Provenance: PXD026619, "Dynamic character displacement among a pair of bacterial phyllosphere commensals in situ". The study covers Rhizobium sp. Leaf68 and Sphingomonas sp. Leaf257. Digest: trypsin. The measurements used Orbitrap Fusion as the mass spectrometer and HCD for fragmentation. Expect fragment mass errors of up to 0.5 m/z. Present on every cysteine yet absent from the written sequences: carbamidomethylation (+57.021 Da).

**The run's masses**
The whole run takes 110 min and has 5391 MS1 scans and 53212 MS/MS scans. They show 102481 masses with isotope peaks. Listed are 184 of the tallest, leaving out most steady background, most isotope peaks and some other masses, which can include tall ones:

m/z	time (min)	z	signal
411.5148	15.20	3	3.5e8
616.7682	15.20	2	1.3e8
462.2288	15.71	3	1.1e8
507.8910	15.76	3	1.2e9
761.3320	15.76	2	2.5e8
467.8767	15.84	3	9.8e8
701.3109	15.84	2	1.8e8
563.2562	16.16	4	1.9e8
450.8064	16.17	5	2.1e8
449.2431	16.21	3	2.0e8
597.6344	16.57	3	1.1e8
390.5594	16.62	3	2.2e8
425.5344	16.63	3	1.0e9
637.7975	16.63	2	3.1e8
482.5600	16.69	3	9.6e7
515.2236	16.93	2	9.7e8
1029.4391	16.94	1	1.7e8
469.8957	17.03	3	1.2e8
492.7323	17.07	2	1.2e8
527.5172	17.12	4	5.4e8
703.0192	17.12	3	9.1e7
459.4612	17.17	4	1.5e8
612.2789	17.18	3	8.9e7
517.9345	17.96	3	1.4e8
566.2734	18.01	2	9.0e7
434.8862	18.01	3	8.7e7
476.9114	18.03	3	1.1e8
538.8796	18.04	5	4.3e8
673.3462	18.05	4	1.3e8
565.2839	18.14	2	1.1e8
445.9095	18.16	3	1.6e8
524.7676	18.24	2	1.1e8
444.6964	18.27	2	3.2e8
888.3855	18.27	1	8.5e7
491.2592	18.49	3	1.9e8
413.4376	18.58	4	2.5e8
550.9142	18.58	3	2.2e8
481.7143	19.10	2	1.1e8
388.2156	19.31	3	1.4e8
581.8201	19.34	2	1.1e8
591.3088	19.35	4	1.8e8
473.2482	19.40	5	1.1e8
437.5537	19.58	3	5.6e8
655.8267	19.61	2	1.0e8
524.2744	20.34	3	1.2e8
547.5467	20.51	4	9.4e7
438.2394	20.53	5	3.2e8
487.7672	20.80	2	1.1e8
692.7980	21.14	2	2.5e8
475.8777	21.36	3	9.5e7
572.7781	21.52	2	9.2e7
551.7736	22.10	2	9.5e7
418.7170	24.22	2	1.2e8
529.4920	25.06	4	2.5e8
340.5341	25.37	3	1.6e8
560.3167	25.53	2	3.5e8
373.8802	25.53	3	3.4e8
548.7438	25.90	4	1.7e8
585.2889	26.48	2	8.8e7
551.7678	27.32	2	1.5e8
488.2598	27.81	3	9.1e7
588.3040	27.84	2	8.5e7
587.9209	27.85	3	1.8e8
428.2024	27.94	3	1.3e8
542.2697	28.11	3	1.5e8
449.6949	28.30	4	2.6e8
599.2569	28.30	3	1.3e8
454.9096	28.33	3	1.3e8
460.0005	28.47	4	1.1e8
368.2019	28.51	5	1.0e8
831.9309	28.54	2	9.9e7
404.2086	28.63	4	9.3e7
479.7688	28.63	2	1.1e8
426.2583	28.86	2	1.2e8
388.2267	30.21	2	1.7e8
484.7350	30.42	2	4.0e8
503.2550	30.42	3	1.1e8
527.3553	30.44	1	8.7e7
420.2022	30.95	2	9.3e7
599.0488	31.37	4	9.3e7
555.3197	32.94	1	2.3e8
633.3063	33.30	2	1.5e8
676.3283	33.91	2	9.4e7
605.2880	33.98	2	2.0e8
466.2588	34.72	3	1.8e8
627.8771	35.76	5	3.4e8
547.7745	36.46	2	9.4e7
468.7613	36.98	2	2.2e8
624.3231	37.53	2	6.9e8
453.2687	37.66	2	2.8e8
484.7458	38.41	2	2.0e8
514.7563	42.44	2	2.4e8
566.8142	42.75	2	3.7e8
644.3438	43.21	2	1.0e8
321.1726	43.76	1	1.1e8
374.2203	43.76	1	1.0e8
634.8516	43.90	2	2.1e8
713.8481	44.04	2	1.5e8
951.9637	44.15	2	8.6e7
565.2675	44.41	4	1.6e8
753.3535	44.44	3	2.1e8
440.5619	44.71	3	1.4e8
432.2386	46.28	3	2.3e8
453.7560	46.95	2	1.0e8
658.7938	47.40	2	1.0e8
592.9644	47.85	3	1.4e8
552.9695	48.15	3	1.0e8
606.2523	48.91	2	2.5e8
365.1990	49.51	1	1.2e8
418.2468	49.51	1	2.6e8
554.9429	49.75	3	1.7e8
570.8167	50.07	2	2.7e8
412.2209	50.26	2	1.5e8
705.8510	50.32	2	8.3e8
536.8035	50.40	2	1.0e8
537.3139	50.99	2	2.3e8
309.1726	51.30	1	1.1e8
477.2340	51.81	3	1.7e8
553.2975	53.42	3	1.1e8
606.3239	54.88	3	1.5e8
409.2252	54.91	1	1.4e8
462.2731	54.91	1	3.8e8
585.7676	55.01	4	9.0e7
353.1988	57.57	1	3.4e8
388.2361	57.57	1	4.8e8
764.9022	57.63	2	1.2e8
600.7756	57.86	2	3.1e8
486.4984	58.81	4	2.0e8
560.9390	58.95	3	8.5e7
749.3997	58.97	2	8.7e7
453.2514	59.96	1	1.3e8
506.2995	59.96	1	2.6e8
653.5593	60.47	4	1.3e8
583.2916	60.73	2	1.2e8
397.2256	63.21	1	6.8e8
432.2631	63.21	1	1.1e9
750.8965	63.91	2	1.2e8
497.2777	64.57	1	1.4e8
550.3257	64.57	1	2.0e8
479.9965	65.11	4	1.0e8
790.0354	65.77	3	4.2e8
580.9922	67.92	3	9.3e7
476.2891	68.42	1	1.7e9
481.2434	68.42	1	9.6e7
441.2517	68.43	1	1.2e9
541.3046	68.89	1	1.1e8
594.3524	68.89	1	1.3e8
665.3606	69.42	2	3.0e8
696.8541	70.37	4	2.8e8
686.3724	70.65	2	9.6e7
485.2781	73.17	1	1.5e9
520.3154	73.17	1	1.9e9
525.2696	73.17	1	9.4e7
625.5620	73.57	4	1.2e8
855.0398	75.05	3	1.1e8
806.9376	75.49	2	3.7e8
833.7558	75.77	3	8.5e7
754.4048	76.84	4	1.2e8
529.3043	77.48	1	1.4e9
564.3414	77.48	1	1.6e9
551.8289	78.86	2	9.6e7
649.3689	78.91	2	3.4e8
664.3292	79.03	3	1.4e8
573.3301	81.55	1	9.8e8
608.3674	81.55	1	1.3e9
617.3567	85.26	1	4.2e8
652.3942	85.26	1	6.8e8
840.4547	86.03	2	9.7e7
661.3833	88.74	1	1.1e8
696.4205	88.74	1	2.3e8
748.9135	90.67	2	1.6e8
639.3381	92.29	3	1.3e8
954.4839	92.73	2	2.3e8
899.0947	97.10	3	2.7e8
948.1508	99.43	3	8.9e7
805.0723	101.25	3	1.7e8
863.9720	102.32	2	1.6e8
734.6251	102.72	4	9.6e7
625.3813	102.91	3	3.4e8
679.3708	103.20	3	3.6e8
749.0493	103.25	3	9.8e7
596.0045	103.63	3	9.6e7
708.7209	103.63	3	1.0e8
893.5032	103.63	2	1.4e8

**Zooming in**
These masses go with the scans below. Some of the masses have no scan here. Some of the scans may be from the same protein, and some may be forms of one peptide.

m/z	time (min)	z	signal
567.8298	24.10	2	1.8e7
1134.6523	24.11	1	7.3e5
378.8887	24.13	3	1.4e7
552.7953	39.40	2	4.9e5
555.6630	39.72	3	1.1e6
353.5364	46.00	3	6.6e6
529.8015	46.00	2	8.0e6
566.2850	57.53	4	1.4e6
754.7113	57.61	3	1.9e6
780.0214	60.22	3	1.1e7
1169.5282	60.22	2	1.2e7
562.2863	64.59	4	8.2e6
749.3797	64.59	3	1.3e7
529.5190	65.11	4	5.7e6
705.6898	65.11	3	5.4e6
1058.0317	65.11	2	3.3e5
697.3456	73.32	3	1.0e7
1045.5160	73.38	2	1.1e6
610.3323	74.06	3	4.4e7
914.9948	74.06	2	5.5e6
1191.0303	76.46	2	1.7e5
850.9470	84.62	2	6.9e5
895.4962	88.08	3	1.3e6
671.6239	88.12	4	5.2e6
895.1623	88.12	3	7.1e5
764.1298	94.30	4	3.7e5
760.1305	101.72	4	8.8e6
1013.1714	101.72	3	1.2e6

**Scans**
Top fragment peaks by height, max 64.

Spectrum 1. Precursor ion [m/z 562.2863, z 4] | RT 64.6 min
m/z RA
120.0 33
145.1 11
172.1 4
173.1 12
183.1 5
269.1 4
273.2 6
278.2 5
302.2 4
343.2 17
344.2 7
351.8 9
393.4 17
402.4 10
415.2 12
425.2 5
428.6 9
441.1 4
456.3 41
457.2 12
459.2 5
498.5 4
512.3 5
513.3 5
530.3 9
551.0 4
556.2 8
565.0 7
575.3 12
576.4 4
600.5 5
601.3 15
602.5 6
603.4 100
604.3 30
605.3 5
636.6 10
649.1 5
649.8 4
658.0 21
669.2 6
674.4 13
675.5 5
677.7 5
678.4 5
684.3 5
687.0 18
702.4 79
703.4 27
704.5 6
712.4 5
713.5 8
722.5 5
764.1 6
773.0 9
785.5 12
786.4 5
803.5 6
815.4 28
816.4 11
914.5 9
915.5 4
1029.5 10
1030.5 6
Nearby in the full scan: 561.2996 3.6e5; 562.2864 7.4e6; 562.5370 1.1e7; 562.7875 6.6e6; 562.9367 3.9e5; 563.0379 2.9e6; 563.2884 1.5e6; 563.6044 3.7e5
Assignment: RADIFVTATGNADVITADHMK
Reliability: 99%
Close rivals: nothing close
Fragment annotation: 120.0 [imm F] | 172.1 [b3^2] | 278.2 [y2] | 302.2 [b5^2] | 343.2 [b3] | 351.8 [b6^2 or y6^2] | 402.4 [b7^2] | 415.2 [y3] | 456.3 [b4] | 457.2 [b4 13C] | 512.3 [y4-18] | 530.3 [y4] | 575.3 [a5] | 601.3 [y5] | 602.5 [y5 13C] | 603.4 [b5] | 604.3 [b5 13C] | 636.6 [y12^2] | 658.0 [b13-18^2] | 674.4 [a6] | 687.0 [y13^2] | 702.4 [y6 or b6] | 713.5 [y14-18^2] | 722.5 [y14^2] | 773.0 [y15^2 or b15^2] | 785.5 [b7-18] | 803.5 [b7] | 815.4 [y7] | 816.4 [y7 13C] | 914.5 [y8] | 915.5 [y8 13C] | 1029.5 [y9] | 1030.5 [y9 13C]

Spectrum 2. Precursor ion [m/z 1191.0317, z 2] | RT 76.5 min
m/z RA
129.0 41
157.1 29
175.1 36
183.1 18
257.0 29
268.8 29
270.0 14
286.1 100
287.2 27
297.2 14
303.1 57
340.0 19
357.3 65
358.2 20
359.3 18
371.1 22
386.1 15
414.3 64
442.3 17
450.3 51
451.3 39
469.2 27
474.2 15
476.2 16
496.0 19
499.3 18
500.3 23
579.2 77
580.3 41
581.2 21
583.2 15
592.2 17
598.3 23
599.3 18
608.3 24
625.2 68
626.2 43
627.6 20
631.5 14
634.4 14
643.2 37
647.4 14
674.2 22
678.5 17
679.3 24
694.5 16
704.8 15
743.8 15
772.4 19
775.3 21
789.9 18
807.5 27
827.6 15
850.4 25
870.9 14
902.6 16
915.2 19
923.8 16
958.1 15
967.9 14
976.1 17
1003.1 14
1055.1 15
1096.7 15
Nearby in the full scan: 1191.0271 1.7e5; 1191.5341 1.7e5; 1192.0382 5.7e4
Assignment: [Carbamyl]-LEAGQTFGEPENEEEVEFQR
Reliability: 90%
Close rivals: nothing close
Fragment annotation: 129.0 [a1] | 157.1 [b1] | 175.1 [y1] | 286.1 [b2] | 303.1 [y2] | 357.3 [b3] | 358.2 [b3 13C] | 414.3 [b4] | 450.3 [y3] | 579.2 [y4] | 625.2 [b6-18] | 643.2 [b6] | 678.5 [y5] | 772.4 [b7-18] | 807.5 [y6]

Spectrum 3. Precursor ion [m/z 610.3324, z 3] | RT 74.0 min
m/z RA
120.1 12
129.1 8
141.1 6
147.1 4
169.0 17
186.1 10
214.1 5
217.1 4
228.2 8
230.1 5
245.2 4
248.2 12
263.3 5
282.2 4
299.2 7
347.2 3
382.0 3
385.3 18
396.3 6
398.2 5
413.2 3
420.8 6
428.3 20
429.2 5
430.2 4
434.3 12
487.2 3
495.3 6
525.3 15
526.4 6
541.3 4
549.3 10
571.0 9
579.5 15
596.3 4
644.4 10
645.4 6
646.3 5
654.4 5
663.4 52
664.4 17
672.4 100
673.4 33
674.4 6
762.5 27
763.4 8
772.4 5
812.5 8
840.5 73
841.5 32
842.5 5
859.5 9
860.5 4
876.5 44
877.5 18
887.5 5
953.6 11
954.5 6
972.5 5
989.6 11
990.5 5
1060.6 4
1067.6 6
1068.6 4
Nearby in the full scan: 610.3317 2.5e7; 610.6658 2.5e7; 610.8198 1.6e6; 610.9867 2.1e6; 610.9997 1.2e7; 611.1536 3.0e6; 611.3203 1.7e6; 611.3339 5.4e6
Assignment: KGELPFPAINVNDSVTK
Reliability: 98%
Close rivals: nothing close
Fragment annotation: 120.1 [imm F] | 129.1 [y1-18] | 147.1 [y1] | 186.1 [b2] | 230.1 [y2-18] | 248.2 [y2] | 263.3 [b5^2] | 347.2 [y3] | 385.3 [b7^2] | 420.8 [b8^2] | 428.3 [b4] | 429.2 [b4 13C] | 434.3 [y4] | 495.3 [y9^2] | 525.3 [b5] | 526.4 [b5 13C] | 549.3 [y5] | 579.5 [y11^2] | 644.4 [a6 or y12-17^2] | 654.4 [b6-18] | 663.4 [y6] | 664.4 [y6 13C] | 672.4 [b6] | 673.4 [b6 13C] | 762.5 [y7] | 763.4 [y7 13C] | 812.5 [a8] | 840.5 [b8] | 841.5 [b8 13C] | 859.5 [y8-17] | 860.5 [y8-17 13C] | 876.5 [y8] | 877.5 [y8 13C] | 953.6 [b9] | 954.5 [b9 13C] | 972.5 [y9-17] | 989.6 [y9] | 990.5 [y9 13C] | 1060.6 [y10] | 1067.6 [b10] | 1068.6 [b10 13C]

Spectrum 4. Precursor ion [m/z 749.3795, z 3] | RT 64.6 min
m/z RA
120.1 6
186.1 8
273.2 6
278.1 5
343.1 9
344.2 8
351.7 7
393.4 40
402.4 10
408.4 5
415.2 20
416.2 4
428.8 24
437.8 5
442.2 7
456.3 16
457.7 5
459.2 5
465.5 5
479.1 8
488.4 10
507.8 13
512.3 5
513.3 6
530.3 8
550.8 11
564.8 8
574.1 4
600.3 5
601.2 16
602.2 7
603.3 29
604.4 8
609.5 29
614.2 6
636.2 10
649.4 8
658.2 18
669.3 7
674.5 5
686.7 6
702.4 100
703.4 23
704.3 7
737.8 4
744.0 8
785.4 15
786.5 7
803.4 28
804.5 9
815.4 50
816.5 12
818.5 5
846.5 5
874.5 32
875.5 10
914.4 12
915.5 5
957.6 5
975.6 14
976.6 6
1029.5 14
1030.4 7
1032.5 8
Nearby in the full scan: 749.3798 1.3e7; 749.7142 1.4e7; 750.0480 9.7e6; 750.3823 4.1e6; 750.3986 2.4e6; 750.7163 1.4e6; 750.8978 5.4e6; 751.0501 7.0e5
The same neutral mass as scan 1, at another charge and at about the same time. The peaks in common include scan 1's y2, y3, y4, y5, y7, y8, y9 and y12^2.
Assignment: RADIFVTATGNADVITADHMK
Reliability: 99%
Close rivals: nothing close
Fragment annotation: 120.1 [imm F] | 278.1 [y2] | 343.1 [b3] | 393.4 [b7-18^2] | 402.4 [b7^2] | 415.2 [y3] | 416.2 [y3 13C] | 437.8 [b8^2] | 456.3 [b4] | 488.4 [b9^2] | 507.8 [b10-18^2] | 512.3 [y4-18] | 513.3 [y4-17] | 530.3 [y4] | 550.8 [y10^2] | 564.8 [b11-18^2] | 601.2 [y5] | 602.2 [y5 13C] | 603.3 [b5] | 604.4 [b5 13C] | 609.5 [b12^2] | 636.2 [y12^2] | 674.5 [a6] | 702.4 [b6 or y6] | 785.4 [b7-18] | 803.4 [b7] | 804.5 [b7 13C] | 815.4 [y7] | 816.5 [y7 13C] | 846.5 [a8] | 874.5 [b8] | 875.5 [b8 13C] | 914.4 [y8] | 915.5 [y8 13C] | 957.6 [b9-18] | 975.6 [b9] | 976.6 [b9 13C] | 1029.5 [y9] | 1030.4 [y9 13C] | 1032.5 [b10]

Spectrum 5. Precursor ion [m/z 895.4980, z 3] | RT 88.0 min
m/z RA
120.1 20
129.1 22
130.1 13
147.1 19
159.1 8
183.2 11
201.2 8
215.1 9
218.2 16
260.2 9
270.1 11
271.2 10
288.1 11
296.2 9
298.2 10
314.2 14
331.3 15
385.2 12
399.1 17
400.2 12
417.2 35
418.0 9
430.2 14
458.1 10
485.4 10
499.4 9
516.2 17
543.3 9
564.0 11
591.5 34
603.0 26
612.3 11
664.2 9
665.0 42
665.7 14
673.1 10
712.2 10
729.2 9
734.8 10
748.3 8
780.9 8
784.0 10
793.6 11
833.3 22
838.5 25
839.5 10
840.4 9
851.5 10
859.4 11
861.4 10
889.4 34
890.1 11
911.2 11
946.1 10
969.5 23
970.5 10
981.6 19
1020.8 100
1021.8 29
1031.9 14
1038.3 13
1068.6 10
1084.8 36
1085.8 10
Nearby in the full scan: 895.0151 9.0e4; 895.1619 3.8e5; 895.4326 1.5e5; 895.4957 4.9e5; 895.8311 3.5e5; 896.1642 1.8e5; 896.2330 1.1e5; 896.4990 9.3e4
Assignment: WTEVKPGTDLVEFPDGKQIIVLAK isolated at M+1
Reliability: 99%
Close rivals: nothing close
Fragment annotation: 120.1 [imm F] | 129.1 [y1-18] | 147.1 [y1] | 159.1 [imm W] | 201.2 [y2-17] | 218.2 [y2] | 260.2 [a2] | 270.1 [b2-18] | 288.1 [b2] | 331.3 [y3] | 399.1 [b3-18] | 417.2 [b3] | 418.0 [b3 13C] | 430.2 [y4] | 485.4 [y9^2] | 516.2 [b4] | 543.3 [y5] | 591.5 [y11^2] | 665.0 [y12^2] | 833.3 [y23^3] | 889.4 [precursor-18^3] | 969.5 [y9] | 970.5 [y9 13C] | 1020.8 [y19^2] | 1084.8 [y20^2 or y10]

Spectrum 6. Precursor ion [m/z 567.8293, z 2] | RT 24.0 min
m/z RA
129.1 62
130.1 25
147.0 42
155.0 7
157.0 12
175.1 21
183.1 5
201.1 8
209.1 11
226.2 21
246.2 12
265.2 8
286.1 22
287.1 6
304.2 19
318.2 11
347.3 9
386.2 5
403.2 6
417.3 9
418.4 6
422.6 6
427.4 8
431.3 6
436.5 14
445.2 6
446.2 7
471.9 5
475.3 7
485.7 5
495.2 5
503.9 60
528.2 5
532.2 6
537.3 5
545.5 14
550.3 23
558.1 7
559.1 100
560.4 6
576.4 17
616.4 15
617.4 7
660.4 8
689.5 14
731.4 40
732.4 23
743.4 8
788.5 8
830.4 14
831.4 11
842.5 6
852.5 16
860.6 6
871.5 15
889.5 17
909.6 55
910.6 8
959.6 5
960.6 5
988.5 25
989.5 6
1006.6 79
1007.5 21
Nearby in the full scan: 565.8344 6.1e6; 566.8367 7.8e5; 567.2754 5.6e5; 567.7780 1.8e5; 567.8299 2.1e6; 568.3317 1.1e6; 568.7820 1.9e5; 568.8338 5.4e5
Assignment: KPGYLTQTVK
Reliability: 99%
Close rivals: nothing close
Fragment annotation: 129.1 [y1-18] | 147.0 [y1] | 209.1 [b2-17] | 226.2 [b2] | 246.2 [y2] | 265.2 [b3-18] | 347.3 [y3] | 446.2 [b4] | 475.3 [y4] | 503.9 [y9^2] | 559.1 [precursor-18^2] | 576.4 [y5] | 660.4 [b6] | 689.5 [y6] | 788.5 [b7] | 852.5 [y7] | 871.5 [b8-18] | 889.5 [b8] | 909.6 [y8] | 910.6 [y8 13C] | 960.6 [a9] | 988.5 [b9] | 1006.6 [y9] | 1007.5 [y9 13C]

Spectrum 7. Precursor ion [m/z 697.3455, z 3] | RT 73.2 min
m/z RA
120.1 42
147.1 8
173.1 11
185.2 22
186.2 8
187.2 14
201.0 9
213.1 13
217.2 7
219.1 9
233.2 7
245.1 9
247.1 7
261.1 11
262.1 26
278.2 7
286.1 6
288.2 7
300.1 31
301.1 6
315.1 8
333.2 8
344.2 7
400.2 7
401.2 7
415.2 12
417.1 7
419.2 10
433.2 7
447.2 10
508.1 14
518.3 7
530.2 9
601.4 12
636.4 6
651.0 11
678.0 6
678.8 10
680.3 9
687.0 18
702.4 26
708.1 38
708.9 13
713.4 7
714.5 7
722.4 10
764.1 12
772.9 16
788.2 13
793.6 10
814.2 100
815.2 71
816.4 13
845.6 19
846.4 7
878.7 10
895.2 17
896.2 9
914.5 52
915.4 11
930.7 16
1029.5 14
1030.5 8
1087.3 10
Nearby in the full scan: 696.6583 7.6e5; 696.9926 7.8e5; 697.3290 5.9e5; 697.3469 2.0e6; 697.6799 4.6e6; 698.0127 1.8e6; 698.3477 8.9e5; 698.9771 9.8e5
Relative to scan 1, the neutral mass is about 156.10 Da lighter. The peaks in common include scan 1's y3, y4, y5, y8, y9, y12^2, y13^2 and y14^2. Moved by the same mass: scan 1's b3 to 187.2 (b2 here), b4 to 300.1 (b3 here), b5 to 447.2 (b4 here).
Assignment: ADIFVTATGNADVITADHMK
Reliability: 99%
Close rivals: nothing close
Fragment annotation: 120.1 [imm F] | 147.1 [y1] | 187.2 [b2] | 261.1 [y2-17] | 278.2 [y2] | 300.1 [b3] | 415.2 [y3] | 447.2 [b4] | 518.3 [a5] | 530.2 [y4] | 601.4 [y5] | 636.4 [y12^2] | 678.0 [y13-18^2] | 687.0 [y13^2] | 702.4 [y6] | 713.4 [y14-18^2] | 722.4 [y14^2] | 772.9 [y15^2] | 914.5 [y8] | 915.4 [y8 13C] | 1029.5 [y9] | 1030.5 [y9 13C]

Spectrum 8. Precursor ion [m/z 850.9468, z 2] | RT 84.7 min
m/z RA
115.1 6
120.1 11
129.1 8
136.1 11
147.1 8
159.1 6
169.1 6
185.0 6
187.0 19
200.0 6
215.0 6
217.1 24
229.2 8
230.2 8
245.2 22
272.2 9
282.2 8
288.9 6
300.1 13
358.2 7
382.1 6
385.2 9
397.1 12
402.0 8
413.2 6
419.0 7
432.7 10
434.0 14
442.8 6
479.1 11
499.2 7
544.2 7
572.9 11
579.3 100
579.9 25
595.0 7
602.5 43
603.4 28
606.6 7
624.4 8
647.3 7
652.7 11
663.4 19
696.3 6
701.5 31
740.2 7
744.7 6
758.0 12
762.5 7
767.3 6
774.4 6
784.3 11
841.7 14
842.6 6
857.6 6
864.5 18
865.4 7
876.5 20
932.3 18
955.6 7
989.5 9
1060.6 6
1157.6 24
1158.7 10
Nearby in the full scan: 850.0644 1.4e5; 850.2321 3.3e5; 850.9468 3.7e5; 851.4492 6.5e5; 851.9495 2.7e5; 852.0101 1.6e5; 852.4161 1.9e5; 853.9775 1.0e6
Relative to scan 3, the neutral mass is about 128.10 Da lighter. Shared peaks include scan 3's y1, y6, y7, y8, y9, y10 and y11^2. Shifted by that mass: scan 3's b4 to 300.1 (b3 here), b5 to 397.1 (b4 here), b6 to 544.2 (b5 here).
Assignment: GELPFPAINVNDSVTK
Reliability: 99%
Close rivals: nothing close
Fragment annotation: 120.1 [imm F] | 129.1 [y1-18] | 147.1 [y1] | 159.1 [a2] | 169.1 [b2-18] | 187.0 [b2] | 272.2 [a3] | 282.2 [b3-18] | 300.1 [b3] | 397.1 [b4] | 544.2 [b5] | 579.3 [y11^2] | 652.7 [y12^2] | 663.4 [y6] | 701.5 [y13^2] | 758.0 [y14^2] | 762.5 [y7] | 841.7 [precursor-18^2] | 876.5 [y8] | 989.5 [y9] | 1060.6 [y10] | 1157.6 [y11] | 1158.7 [y11 13C]

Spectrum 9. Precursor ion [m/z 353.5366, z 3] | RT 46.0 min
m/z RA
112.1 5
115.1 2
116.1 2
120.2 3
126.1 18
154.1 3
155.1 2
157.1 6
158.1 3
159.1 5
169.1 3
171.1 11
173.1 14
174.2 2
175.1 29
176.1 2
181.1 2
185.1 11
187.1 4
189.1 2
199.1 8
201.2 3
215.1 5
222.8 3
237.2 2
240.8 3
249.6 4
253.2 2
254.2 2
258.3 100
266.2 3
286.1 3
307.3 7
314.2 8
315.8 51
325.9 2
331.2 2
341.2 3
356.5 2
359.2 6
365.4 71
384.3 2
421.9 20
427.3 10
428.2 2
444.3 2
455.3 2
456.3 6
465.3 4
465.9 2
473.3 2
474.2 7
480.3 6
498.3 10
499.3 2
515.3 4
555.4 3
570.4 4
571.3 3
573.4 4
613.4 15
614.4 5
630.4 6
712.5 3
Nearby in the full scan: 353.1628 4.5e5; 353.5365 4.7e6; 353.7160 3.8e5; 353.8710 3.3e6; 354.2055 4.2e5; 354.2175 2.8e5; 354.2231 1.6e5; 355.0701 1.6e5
Assignment: ESLVDAIRR
Reliability: 99%
Close rivals: nothing close
Fragment annotation: 175.1 [y1] | 258.3 [y4^2] | 315.8 [y5^2] | 331.2 [y2] | 365.4 [y6^2] | 421.9 [y7^2] | 427.3 [y3-17] | 428.2 [y3-17 13C] | 444.3 [y3] | 465.3 [y8^2] | 498.3 [y4-17] | 499.3 [y4-17 13C] | 515.3 [y4] | 613.4 [y5-17] | 614.4 [y5-17 13C] | 630.4 [y5]

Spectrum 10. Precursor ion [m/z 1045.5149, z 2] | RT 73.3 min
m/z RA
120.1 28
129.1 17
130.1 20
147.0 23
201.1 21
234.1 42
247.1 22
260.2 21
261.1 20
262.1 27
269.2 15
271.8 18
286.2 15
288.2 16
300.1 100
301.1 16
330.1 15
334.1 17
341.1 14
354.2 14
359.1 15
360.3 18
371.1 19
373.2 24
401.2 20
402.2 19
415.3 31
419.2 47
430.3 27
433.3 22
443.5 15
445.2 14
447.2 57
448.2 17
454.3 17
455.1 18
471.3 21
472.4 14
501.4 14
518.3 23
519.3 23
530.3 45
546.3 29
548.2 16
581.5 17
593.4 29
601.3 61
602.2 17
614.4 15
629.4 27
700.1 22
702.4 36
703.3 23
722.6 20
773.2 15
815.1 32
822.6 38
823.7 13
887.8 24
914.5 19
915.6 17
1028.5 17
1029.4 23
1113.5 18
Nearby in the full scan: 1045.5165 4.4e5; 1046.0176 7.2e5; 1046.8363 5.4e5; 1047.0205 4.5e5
Same neutral mass as scan 7, at another charge and at about the same time. Recurring here: scan 7's b4, y1, y3, y4, y5, y6, y8 and y9.
Assignment: ADIFVTATGNADVITADHMK
Reliability: 99%
Close rivals: nothing close
Fragment annotation: 120.1 [imm F] | 129.1 [y1-18] | 147.0 [y1] | 260.2 [y2-18] | 300.1 [b3] | 415.3 [y3] | 419.2 [a4] | 447.2 [b4] | 448.2 [b4 13C] | 518.3 [a5] | 530.3 [y4] | 546.3 [b5] | 601.3 [y5] | 602.2 [y5 13C] | 629.4 [b6-18] | 702.4 [y6] | 822.6 [y16^2] | 914.5 [y8] | 1029.4 [y9]

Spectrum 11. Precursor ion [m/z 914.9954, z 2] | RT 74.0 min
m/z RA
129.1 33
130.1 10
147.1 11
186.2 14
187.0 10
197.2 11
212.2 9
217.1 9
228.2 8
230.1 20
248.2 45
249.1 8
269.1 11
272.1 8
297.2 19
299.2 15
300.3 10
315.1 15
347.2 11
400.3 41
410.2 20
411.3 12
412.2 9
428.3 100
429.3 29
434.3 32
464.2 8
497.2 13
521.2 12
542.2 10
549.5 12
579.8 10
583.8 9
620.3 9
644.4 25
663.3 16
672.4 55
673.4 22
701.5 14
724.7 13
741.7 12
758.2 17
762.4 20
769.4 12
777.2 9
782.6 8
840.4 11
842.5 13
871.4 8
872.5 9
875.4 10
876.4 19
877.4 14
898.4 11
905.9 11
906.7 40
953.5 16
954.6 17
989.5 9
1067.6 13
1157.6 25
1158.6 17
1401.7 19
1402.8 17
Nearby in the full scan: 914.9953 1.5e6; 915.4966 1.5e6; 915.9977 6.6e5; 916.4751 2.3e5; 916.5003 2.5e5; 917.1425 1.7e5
The same neutral mass as scan 3, at another charge and at about the same time. Recurring here: that scan's y1, y2, y3, y4, y6, y7, y8 and y9.
Assignment: KGELPFPAINVNDSVTK
Reliability: 99%
Close rivals: nothing close
Fragment annotation: 129.1 [y1-18] | 147.1 [y1] | 186.2 [b2] | 230.1 [y2-18] | 248.2 [y2] | 297.2 [b3-18] | 315.1 [b3] | 347.2 [y3] | 400.3 [a4] | 410.2 [b4-18] | 428.3 [b4] | 429.3 [b4 13C] | 434.3 [y4] | 644.4 [a6] | 663.3 [y6] | 672.4 [b6] | 673.4 [b6 13C] | 701.5 [y13^2] | 762.4 [y7] | 769.4 [b7] | 840.4 [b8] | 876.4 [y8] | 905.9 [precursor-18^2] | 953.5 [b9] | 989.5 [y9] | 1067.6 [b10] | 1157.6 [y11] | 1158.6 [y11 13C] | 1401.7 [y13] | 1402.8 [y13 13C]

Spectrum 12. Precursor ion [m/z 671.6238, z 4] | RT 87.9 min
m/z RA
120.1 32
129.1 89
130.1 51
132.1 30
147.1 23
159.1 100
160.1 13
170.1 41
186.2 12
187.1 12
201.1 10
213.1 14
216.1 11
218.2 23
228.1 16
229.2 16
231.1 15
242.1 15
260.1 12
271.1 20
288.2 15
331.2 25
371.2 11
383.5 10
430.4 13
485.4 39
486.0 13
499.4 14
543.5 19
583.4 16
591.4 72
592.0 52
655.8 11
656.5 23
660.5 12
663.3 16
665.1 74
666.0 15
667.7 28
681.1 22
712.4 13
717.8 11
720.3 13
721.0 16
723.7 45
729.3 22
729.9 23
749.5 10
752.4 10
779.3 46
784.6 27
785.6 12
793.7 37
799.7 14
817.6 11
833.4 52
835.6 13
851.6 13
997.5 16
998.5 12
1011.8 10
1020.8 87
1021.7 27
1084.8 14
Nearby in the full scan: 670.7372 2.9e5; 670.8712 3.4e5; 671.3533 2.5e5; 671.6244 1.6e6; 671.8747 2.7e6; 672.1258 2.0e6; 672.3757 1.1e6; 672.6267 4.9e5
Assignment: WTEVKPGTDLVEFPDGKQIIVLAK
Reliability: 99%
Close rivals: nothing close
Fragment annotation: 120.1 [imm F] | 129.1 [y1-18] | 147.1 [y1] | 159.1 [imm W] | 218.2 [y2] | 260.1 [a2] | 288.2 [b2] | 331.2 [y3] | 371.2 [b6^2] | 430.4 [y4] | 485.4 [y9^2] | 543.5 [y5] | 591.4 [y11^2] | 656.5 [y6] | 665.1 [y12^2] | 723.7 [y20^3] | 729.3 [y13^2] | 779.3 [y14^2] | 784.6 [y7] | 785.6 [y7 13C] | 833.4 [y23^3] | 835.6 [y15^2] | 997.5 [b9-17] | 998.5 [b9-17 13C] | 1020.8 [y19^2] | 1084.8 [y20^2 or y10]

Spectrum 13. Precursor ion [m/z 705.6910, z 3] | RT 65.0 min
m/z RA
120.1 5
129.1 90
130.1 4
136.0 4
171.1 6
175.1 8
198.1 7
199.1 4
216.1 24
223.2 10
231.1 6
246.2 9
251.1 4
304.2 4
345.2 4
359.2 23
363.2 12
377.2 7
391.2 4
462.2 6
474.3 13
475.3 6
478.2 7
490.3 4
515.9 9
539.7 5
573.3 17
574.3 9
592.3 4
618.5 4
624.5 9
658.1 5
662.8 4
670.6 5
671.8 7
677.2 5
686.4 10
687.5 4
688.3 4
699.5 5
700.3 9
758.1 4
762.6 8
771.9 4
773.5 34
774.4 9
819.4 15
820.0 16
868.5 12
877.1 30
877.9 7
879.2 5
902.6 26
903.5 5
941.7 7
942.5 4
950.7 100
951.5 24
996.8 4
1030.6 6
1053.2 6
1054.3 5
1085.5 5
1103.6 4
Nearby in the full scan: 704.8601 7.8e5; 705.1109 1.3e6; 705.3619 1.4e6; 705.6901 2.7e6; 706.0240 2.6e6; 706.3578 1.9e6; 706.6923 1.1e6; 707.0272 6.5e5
Assignment: SKFDNLYGCKESLVDAIR
Reliability: 99%
Close rivals: nothing close
Fragment annotation: 120.1 [imm F] | 136.0 [imm Y] | 175.1 [y1] | 198.1 [b2-18] | 216.1 [b2] | 345.2 [b3-18] | 359.2 [y3] | 363.2 [b3] | 474.3 [y4] | 475.3 [y4 13C] | 478.2 [b4] | 515.9 [y9^2] | 573.3 [y5] | 592.3 [b5] | 624.5 [y11^2] | 671.8 [b11^2] | 686.4 [y6] | 687.5 [y6 13C] | 762.6 [y13^2] | 771.9 [b13^2] | 773.5 [y7] | 774.4 [y7 13C] | 819.4 [y14^2] | 877.1 [y15^2] | 902.6 [y8] | 903.5 [y8 13C] | 950.7 [y16^2] | 1030.6 [y9] | 1085.5 [b9]

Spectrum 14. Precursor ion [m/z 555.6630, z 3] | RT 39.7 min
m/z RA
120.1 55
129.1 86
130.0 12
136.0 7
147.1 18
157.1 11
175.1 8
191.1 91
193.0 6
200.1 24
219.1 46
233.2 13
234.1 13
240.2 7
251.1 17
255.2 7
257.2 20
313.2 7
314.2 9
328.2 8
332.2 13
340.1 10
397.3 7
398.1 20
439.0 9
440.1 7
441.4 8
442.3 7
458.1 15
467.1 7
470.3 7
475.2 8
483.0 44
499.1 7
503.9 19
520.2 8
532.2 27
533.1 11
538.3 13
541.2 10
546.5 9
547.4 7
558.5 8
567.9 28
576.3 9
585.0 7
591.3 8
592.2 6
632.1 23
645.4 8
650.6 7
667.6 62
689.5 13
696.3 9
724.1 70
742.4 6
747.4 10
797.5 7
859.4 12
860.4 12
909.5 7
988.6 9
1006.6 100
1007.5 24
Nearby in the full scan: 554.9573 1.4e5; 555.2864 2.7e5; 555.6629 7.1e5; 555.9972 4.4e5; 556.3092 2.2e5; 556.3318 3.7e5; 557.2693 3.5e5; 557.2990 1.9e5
Compared with scan 6, this peptide measures about 530.32 Da heavier. Recurring here: that scan's y1, y4, y5, y6, y8, y9 and y9^2.
Assignment: AFIAKKPGYLTQTVK
Reliability: 99%
Close rivals: nothing close
Fragment annotation: 120.1 [imm F] | 129.1 [y1-18] | 136.0 [imm Y] | 147.1 [y1] | 191.1 [a2] | 219.1 [b2] | 314.2 [b3-18] | 332.2 [b3] | 475.2 [y4] | 483.0 [y13^3] | 503.9 [y9^2] | 532.2 [y14^3] | 567.9 [y10^2] | 576.3 [y5] | 632.1 [y11^2] | 667.6 [y12^2] | 689.5 [y6] | 724.1 [y13^2] | 797.5 [y14^2] | 909.5 [y8] | 988.6 [y9-18] | 1006.6 [y9] | 1007.5 [y9 13C]

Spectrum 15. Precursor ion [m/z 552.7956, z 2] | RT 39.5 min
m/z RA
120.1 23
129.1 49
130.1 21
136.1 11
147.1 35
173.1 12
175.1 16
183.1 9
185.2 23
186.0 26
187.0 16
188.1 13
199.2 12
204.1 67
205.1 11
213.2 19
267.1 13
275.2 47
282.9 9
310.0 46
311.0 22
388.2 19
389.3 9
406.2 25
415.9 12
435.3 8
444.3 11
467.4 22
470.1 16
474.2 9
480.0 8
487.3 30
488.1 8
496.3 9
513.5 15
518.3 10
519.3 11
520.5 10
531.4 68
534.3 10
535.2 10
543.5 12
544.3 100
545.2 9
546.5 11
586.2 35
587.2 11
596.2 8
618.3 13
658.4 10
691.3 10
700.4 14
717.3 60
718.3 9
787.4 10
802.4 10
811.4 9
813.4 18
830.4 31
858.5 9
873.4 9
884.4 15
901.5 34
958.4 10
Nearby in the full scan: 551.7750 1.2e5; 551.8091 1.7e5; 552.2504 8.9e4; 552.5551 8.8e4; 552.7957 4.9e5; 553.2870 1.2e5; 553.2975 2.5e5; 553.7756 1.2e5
Assignment: [Carbamyl]-RATDVMLAGK
Reliability: 60%
Close rivals: nothing close
Fragment annotation: 129.1 [y1-18] | 147.1 [y1] | 204.1 [y2] | 275.2 [y3] | 310.0 [y6^2] | 388.2 [y4] | 470.1 [b4-17] | 487.3 [b4] | 488.1 [b4 13C] | 519.3 [y5] | 586.2 [b5] | 587.2 [b5 13C] | 618.3 [y6] | 717.3 [b6] | 718.3 [b6 13C] | 813.4 [b7-17] | 830.4 [b7] | 884.4 [b8-17] | 901.5 [b8] | 958.4 [b9]

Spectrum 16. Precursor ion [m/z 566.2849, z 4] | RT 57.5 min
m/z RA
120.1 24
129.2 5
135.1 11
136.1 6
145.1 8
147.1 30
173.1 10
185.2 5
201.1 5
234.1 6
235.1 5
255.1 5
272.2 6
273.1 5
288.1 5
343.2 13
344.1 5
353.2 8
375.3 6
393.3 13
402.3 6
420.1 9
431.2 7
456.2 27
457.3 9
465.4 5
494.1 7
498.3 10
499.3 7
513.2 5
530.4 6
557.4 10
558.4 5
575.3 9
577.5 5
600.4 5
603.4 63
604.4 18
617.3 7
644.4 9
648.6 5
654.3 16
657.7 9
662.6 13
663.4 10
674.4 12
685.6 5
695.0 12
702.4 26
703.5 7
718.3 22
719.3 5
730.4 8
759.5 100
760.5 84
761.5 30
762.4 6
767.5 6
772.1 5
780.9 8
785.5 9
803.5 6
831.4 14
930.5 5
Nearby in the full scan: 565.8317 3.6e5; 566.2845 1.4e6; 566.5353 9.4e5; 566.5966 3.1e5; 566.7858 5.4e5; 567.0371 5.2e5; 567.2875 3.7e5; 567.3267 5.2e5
Relative to scan 4, this peptide measures about 15.99 Da heavier. Recurring here: that scan's b3, b4, b5, b7 and b7^2. Shifted by that mass, divided by the ion's charge: that scan's y3 to 431.2, y5 to 617.3, y7 to 831.4, y8 to 930.5, y12^2 to 644.4.
Assignment: RADIFVTATGNADVITADHM[Oxidation]K
Reliability: 99%
Close rivals: nothing close
Fragment annotation: 120.1 [imm F] | 147.1 [y1] | 343.2 [b3] | 402.3 [b7^2] | 431.2 [y3] | 456.2 [b4] | 457.3 [b4 13C] | 575.3 [a5] | 603.4 [b5] | 604.4 [b5 13C] | 617.3 [y5] | 644.4 [y12^2] | 674.4 [a6] | 695.0 [y13^2] | 702.4 [b6] | 703.5 [b6 13C] | 718.3 [y6] | 719.3 [y6 13C] | 730.4 [y14^2] | 780.9 [y15^2] | 785.5 [b7-18] | 803.5 [b7] | 831.4 [y7] | 930.5 [y8]

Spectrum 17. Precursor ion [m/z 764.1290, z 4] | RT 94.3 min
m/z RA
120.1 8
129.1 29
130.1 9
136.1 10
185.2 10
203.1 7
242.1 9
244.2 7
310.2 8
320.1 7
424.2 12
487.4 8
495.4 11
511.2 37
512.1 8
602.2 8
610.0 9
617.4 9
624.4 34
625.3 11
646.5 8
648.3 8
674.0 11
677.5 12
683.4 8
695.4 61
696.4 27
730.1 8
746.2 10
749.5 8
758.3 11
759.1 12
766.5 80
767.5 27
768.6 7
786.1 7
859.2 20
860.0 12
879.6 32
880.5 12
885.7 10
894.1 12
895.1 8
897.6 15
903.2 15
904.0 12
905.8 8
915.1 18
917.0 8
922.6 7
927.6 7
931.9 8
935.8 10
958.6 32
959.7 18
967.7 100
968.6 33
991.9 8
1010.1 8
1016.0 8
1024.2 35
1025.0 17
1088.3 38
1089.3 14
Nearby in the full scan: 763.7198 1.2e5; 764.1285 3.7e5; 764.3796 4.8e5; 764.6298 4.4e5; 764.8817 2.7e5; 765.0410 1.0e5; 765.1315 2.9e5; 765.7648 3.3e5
Assignment: AMKPM[Oxidation]SIVCNIGHFDSEIQIAALSNYK
Reliability: 90%
Close rivals: AM[Oxidation]KPMSIVCNIGHFDSEIQIAALSNYK - 10%
The doubt is over which residue is modified.
Fragment annotation for the leading candidate: 120.1 [imm F] | 129.1 [y1-18] | 136.1 [imm Y] | 185.2 [b2-18] | 203.1 [b2] | 310.2 [y2] | 424.2 [y3] | 511.2 [y4] | 512.1 [y4 13C] | 624.4 [y5] | 625.3 [y5 13C] | 695.4 [y6] | 696.4 [y6 13C] | 749.5 [y7-17] | 766.5 [y7] | 767.5 [y7 13C] | 879.6 [y8] | 880.5 [y8 13C] | 894.1 [b16-18^2] | 903.2 [b16^2] | 958.6 [b17-18^2] | 967.7 [b17^2] | 1024.2 [b18^2] | 1088.3 [b19^2]

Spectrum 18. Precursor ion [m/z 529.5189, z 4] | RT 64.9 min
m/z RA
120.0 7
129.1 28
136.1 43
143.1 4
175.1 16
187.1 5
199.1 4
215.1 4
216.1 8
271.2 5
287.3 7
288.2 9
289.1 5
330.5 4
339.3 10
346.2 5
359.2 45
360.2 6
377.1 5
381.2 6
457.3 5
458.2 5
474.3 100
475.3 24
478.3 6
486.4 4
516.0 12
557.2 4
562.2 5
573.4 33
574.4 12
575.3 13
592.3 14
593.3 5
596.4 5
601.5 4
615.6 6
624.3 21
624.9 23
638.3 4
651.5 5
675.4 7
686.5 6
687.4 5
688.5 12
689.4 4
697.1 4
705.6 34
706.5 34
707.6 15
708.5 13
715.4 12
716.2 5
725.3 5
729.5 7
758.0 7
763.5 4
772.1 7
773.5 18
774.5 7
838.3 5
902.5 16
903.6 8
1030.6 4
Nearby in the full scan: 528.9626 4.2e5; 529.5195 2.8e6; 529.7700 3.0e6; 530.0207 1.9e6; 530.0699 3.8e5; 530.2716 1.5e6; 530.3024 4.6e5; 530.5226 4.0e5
Same neutral mass as scan 13, in a different charge state and at about the same time. Shared peaks include scan 13's y4, y5, y6, y7, y8, y9, y9^2 and y11^2.
Assignment: SKFDNLYGCKESLVDAIR
Reliability: 99%
Close rivals: nothing close
Fragment annotation: 120.0 [imm F] | 136.1 [imm Y] | 175.1 [y1] | 199.1 [b2-17] | 216.1 [b2] | 271.2 [y2-17] | 287.3 [y5^2] | 288.2 [y2] | 346.2 [b3-17] | 359.2 [y3] | 360.2 [y3 13C] | 457.3 [y4-17] | 474.3 [y4] | 475.3 [y4 13C] | 478.3 [b4] | 516.0 [y9^2] | 573.4 [y5] | 574.4 [y5 13C] | 575.3 [b5-17] | 592.3 [b5] | 593.3 [b5 13C] | 624.3 [y11^2] | 686.5 [y6] | 705.6 [y12^2] | 715.4 [b12^2] | 772.1 [b13^2] | 773.5 [y7] | 774.5 [y7 13C] | 902.5 [y8] | 903.6 [y8 13C] | 1030.6 [y9]

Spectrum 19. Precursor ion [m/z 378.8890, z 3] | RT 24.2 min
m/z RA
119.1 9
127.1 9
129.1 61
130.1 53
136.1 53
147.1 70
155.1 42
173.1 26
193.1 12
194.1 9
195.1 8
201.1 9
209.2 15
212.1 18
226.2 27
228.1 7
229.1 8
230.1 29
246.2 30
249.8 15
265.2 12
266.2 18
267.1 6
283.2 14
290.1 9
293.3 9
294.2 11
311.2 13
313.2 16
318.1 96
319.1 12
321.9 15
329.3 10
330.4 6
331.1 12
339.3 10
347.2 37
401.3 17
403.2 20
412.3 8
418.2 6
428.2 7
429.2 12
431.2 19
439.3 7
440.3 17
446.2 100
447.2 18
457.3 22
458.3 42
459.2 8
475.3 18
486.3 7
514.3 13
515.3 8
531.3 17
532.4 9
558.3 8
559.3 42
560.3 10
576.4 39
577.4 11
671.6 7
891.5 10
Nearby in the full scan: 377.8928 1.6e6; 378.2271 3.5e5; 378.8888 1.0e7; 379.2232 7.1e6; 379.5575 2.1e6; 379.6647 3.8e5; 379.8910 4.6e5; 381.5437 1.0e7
Same neutral mass as scan 6, in a different charge state and at about the same time. Recurring here: scan 6's b2, b4, y1, y2, y3, y4 and y5.
Assignment: KPGYLTQTVK
Reliability: 99%
Close rivals: nothing close
Fragment annotation: 129.1 [y1-18] | 136.1 [imm Y] | 147.1 [y1] | 226.2 [b2] | 228.1 [y2-18] | 229.1 [y2-17] | 246.2 [y2] | 265.2 [b3-18] | 283.2 [b3] | 321.9 [b6-18^2] | 329.3 [y3-18] | 347.2 [y3] | 428.2 [b4-18] | 429.2 [b4-17] | 446.2 [b4] | 447.2 [b4 13C] | 457.3 [y4-18] | 458.3 [y4-17] | 459.2 [y4-17 13C] | 475.3 [y4] | 558.3 [y5-18] | 559.3 [b5] | 560.3 [b5 13C] | 576.4 [y5] | 577.4 [y5 13C] | 891.5 [y8-18]

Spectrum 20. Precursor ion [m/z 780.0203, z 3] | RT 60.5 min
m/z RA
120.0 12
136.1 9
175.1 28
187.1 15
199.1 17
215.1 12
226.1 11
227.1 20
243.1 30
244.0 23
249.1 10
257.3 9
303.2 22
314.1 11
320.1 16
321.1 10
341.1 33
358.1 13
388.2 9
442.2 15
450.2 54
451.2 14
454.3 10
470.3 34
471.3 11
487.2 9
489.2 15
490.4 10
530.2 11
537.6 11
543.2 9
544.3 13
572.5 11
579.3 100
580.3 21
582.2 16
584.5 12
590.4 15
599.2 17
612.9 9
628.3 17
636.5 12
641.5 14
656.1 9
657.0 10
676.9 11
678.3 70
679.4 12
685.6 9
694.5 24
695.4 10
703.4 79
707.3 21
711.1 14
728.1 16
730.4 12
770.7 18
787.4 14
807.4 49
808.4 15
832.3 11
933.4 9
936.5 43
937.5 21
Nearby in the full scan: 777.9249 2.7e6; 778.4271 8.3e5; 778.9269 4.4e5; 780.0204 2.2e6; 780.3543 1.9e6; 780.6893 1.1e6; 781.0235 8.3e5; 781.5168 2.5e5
Compared with scan 2, this peptide measures about 43.01 Da lighter. Shared peaks include that scan's y1, y2, y3, y4, y5 and y6. Moved by the same mass: scan 2's b2 to 243.1, b3 to 314.1.
Assignment: LEAGQTFGEPENEEEVEFQR
Reliability: 99%
Close rivals: nothing close
Fragment annotation: 120.0 [imm F] | 175.1 [y1] | 215.1 [a2] | 243.1 [b2] | 303.2 [y2] | 314.1 [b3] | 450.2 [y3] | 451.2 [y3 13C] | 579.3 [y4] | 590.4 [y9^2] | 678.3 [y5] | 679.4 [y5 13C] | 703.4 [y11^2] | 787.4 [b8-17 or y13-18^2] | 807.4 [y6] | 808.4 [y6 13C] | 933.4 [b9] | 936.5 [y7] | 937.5 [y7 13C]

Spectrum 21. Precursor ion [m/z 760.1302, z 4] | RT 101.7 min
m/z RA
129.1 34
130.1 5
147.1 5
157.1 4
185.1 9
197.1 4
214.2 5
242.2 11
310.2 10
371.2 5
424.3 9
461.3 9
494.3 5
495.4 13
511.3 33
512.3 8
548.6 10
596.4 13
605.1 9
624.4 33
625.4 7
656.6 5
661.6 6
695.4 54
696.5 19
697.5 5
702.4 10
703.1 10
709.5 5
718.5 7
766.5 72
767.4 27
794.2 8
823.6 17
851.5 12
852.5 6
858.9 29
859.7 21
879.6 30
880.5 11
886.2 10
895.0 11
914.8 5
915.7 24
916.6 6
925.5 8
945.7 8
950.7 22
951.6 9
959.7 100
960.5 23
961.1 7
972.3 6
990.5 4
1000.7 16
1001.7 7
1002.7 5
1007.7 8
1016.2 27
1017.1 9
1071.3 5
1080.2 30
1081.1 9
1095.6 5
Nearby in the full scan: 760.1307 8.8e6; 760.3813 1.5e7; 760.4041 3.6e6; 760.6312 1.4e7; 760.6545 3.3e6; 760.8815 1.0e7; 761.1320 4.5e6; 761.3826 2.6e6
Against scan 17, this peptide measures about 16.00 Da lighter. Shared peaks include scan 17's y2, y3, y4, y5, y6, y7 and y8. Shifted by that mass, divided by the ion's charge: that scan's b16^2 to 895.0, b17^2 to 959.7, b18^2 to 1016.2, b19^2 to 1080.2.
Assignment: AMKPMSIVCNIGHFDSEIQIAALSNYK
Reliability: 99%
Close rivals: nothing close
Fragment annotation: 129.1 [y1-18] | 147.1 [y1] | 185.1 [b2-18] | 310.2 [y2] | 424.3 [y3] | 494.3 [y4-17] | 511.3 [y4] | 512.3 [y4 13C] | 624.4 [y5] | 695.4 [y6] | 696.5 [y6 13C] | 766.5 [y7] | 767.4 [y7 13C] | 794.2 [b14^2] | 851.5 [b15^2] | 879.6 [y8] | 880.5 [y8 13C] | 886.2 [b16-18^2] | 895.0 [b16^2] | 950.7 [b17-18^2] | 959.7 [b17^2] | 1007.7 [y9] | 1016.2 [b18^2] | 1080.2 [b19^2]

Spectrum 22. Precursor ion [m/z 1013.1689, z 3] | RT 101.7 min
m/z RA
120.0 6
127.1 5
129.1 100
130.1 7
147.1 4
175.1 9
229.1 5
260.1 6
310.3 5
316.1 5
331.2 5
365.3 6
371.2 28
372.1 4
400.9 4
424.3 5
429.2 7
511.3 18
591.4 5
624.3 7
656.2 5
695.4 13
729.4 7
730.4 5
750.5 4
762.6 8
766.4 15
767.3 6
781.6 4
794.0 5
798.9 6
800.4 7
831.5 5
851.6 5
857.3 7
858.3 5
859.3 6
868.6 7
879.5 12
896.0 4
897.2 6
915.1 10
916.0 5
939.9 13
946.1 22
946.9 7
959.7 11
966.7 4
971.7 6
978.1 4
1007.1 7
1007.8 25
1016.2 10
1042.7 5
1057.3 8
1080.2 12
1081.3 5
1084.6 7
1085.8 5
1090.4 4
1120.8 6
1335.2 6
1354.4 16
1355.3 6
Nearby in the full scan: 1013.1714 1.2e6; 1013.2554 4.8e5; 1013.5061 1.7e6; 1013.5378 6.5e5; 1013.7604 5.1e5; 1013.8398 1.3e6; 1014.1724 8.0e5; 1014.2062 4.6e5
Same neutral mass as scan 21, at another charge and at about the same time. Recurring here: that scan's y1, y2, y3, y4, y5, y6, y7 and y8.
Assignment: AMKPMSIVCNIGHFDSEIQIAALSNYK
Reliability: 99%
Close rivals: nothing close
Fragment annotation: 120.0 [imm F] | 129.1 [y1-18] | 147.1 [y1] | 175.1 [a2] | 310.3 [y2] | 331.2 [b3] | 371.2 [b7-18^2] | 424.3 [y3] | 511.3 [y4] | 624.3 [y5] | 695.4 [y6] | 766.4 [y7] | 767.3 [y7 13C] | 794.0 [b14^2] | 851.6 [b15^2] | 868.6 [y15^2] | 879.5 [y8] | 939.9 [y25-18^3] | 946.1 [y25^3] | 959.7 [b17^2] | 1016.2 [b18^2] | 1080.2 [b19^2] | 1120.8 [y10] | 1354.4 [y24^2]

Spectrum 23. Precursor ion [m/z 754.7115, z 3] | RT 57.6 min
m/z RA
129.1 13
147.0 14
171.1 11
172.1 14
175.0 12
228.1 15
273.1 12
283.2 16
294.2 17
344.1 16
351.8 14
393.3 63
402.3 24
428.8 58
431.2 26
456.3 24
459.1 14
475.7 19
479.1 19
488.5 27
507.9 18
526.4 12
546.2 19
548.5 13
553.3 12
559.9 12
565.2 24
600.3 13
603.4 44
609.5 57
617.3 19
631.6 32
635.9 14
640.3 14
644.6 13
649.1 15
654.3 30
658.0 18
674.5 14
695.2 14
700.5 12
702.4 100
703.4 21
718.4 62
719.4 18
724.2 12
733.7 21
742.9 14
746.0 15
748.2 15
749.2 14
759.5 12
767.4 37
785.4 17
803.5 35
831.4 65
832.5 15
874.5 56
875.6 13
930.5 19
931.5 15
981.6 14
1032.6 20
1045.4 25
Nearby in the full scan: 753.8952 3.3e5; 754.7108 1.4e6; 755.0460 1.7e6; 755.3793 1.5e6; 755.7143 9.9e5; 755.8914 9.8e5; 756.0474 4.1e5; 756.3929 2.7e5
The same neutral mass as scan 16, at another charge and at about the same time. Shared peaks include scan 16's y1, y3, y5, y6, y7, y8, y12^2 and y13^2.
Assignment: RADIFVTATGNADVITADHM[Oxidation]K
Reliability: 99%
Close rivals: nothing close
Fragment annotation: 129.1 [a1 or y1-18] | 147.0 [y1] | 172.1 [b3^2] | 228.1 [b2] | 294.2 [y2] | 351.8 [b6^2] | 402.3 [b7^2] | 431.2 [y3] | 456.3 [b4] | 488.5 [b9^2] | 507.9 [b10-18^2] | 546.2 [y4] | 600.3 [b12-18^2 or y5-17] | 603.4 [b5] | 609.5 [b12^2] | 617.3 [y5] | 644.6 [y12^2] | 658.0 [b13-18^2] | 695.2 [y13^2] | 702.4 [b6] | 703.4 [b6 13C] | 718.4 [y6] | 719.4 [y6 13C] | 803.5 [b7] | 831.4 [y7] | 832.5 [y7 13C] | 874.5 [b8] | 875.6 [b8 13C] | 930.5 [y8] | 1032.6 [b10]

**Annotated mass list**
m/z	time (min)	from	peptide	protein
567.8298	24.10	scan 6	KPGYLTQTVK	ahcY
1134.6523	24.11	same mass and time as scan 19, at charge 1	KPGYLTQTVK	ahcY
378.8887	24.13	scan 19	KPGYLTQTVK	ahcY
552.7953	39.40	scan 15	[Carbamyl]-RATDVMLAGK (uncertain)	ahcY, if the peptide is right
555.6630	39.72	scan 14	AFIAKKPGYLTQTVK	ahcY
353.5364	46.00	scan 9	ESLVDAIRR	ahcY
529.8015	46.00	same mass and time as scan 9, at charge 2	ESLVDAIRR	ahcY
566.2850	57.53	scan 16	RADIFVTATGNADVITADHM[Oxidation]K	ahcY
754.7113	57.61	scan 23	RADIFVTATGNADVITADHM[Oxidation]K	ahcY
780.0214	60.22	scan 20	LEAGQTFGEPENEEEVEFQR	ahcY
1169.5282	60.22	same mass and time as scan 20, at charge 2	LEAGQTFGEPENEEEVEFQR	ahcY
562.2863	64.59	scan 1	RADIFVTATGNADVITADHMK	ahcY
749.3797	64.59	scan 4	RADIFVTATGNADVITADHMK	ahcY
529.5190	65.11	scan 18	SKFDNLYGCKESLVDAIR	ahcY
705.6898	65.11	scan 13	SKFDNLYGCKESLVDAIR	ahcY
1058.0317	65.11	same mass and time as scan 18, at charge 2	SKFDNLYGCKESLVDAIR	ahcY
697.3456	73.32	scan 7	ADIFVTATGNADVITADHMK	ahcY
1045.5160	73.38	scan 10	ADIFVTATGNADVITADHMK	ahcY
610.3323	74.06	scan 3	KGELPFPAINVNDSVTK	ahcY
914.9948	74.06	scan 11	KGELPFPAINVNDSVTK	ahcY
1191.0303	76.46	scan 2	[Carbamyl]-LEAGQTFGEPENEEEVEFQR	ahcY
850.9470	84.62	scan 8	GELPFPAINVNDSVTK	ahcY
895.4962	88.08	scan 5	WTEVKPGTDLVEFPDGKQIIVLAK isolated at M+1	ahcY
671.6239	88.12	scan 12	WTEVKPGTDLVEFPDGKQIIVLAK	ahcY
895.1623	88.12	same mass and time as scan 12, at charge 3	WTEVKPGTDLVEFPDGKQIIVLAK	ahcY
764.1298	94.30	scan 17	AMKPM[Oxidation]SIVCNIGHFDSEIQIAALSNYK (site uncertain)	ahcY
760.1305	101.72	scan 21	AMKPMSIVCNIGHFDSEIQIAALSNYK	ahcY
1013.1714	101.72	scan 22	AMKPMSIVCNIGHFDSEIQIAALSNYK	ahcY

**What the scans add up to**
- Scans 1, 2, 3, 4, 5, 6, 7, 8, 9, 10, 11, 12, 13, 14, 16, 17, 18, 19, 20, 21, 22 and 23: 11 peptides of Adenosylhomocysteinase (ahcY, A0ABU5LNU6, Sphingomonas sanguinis). These scans cover residues 153-172, 176-190, 212-247 and 310-381 of its 472 residues. Scan 15 may belong here too.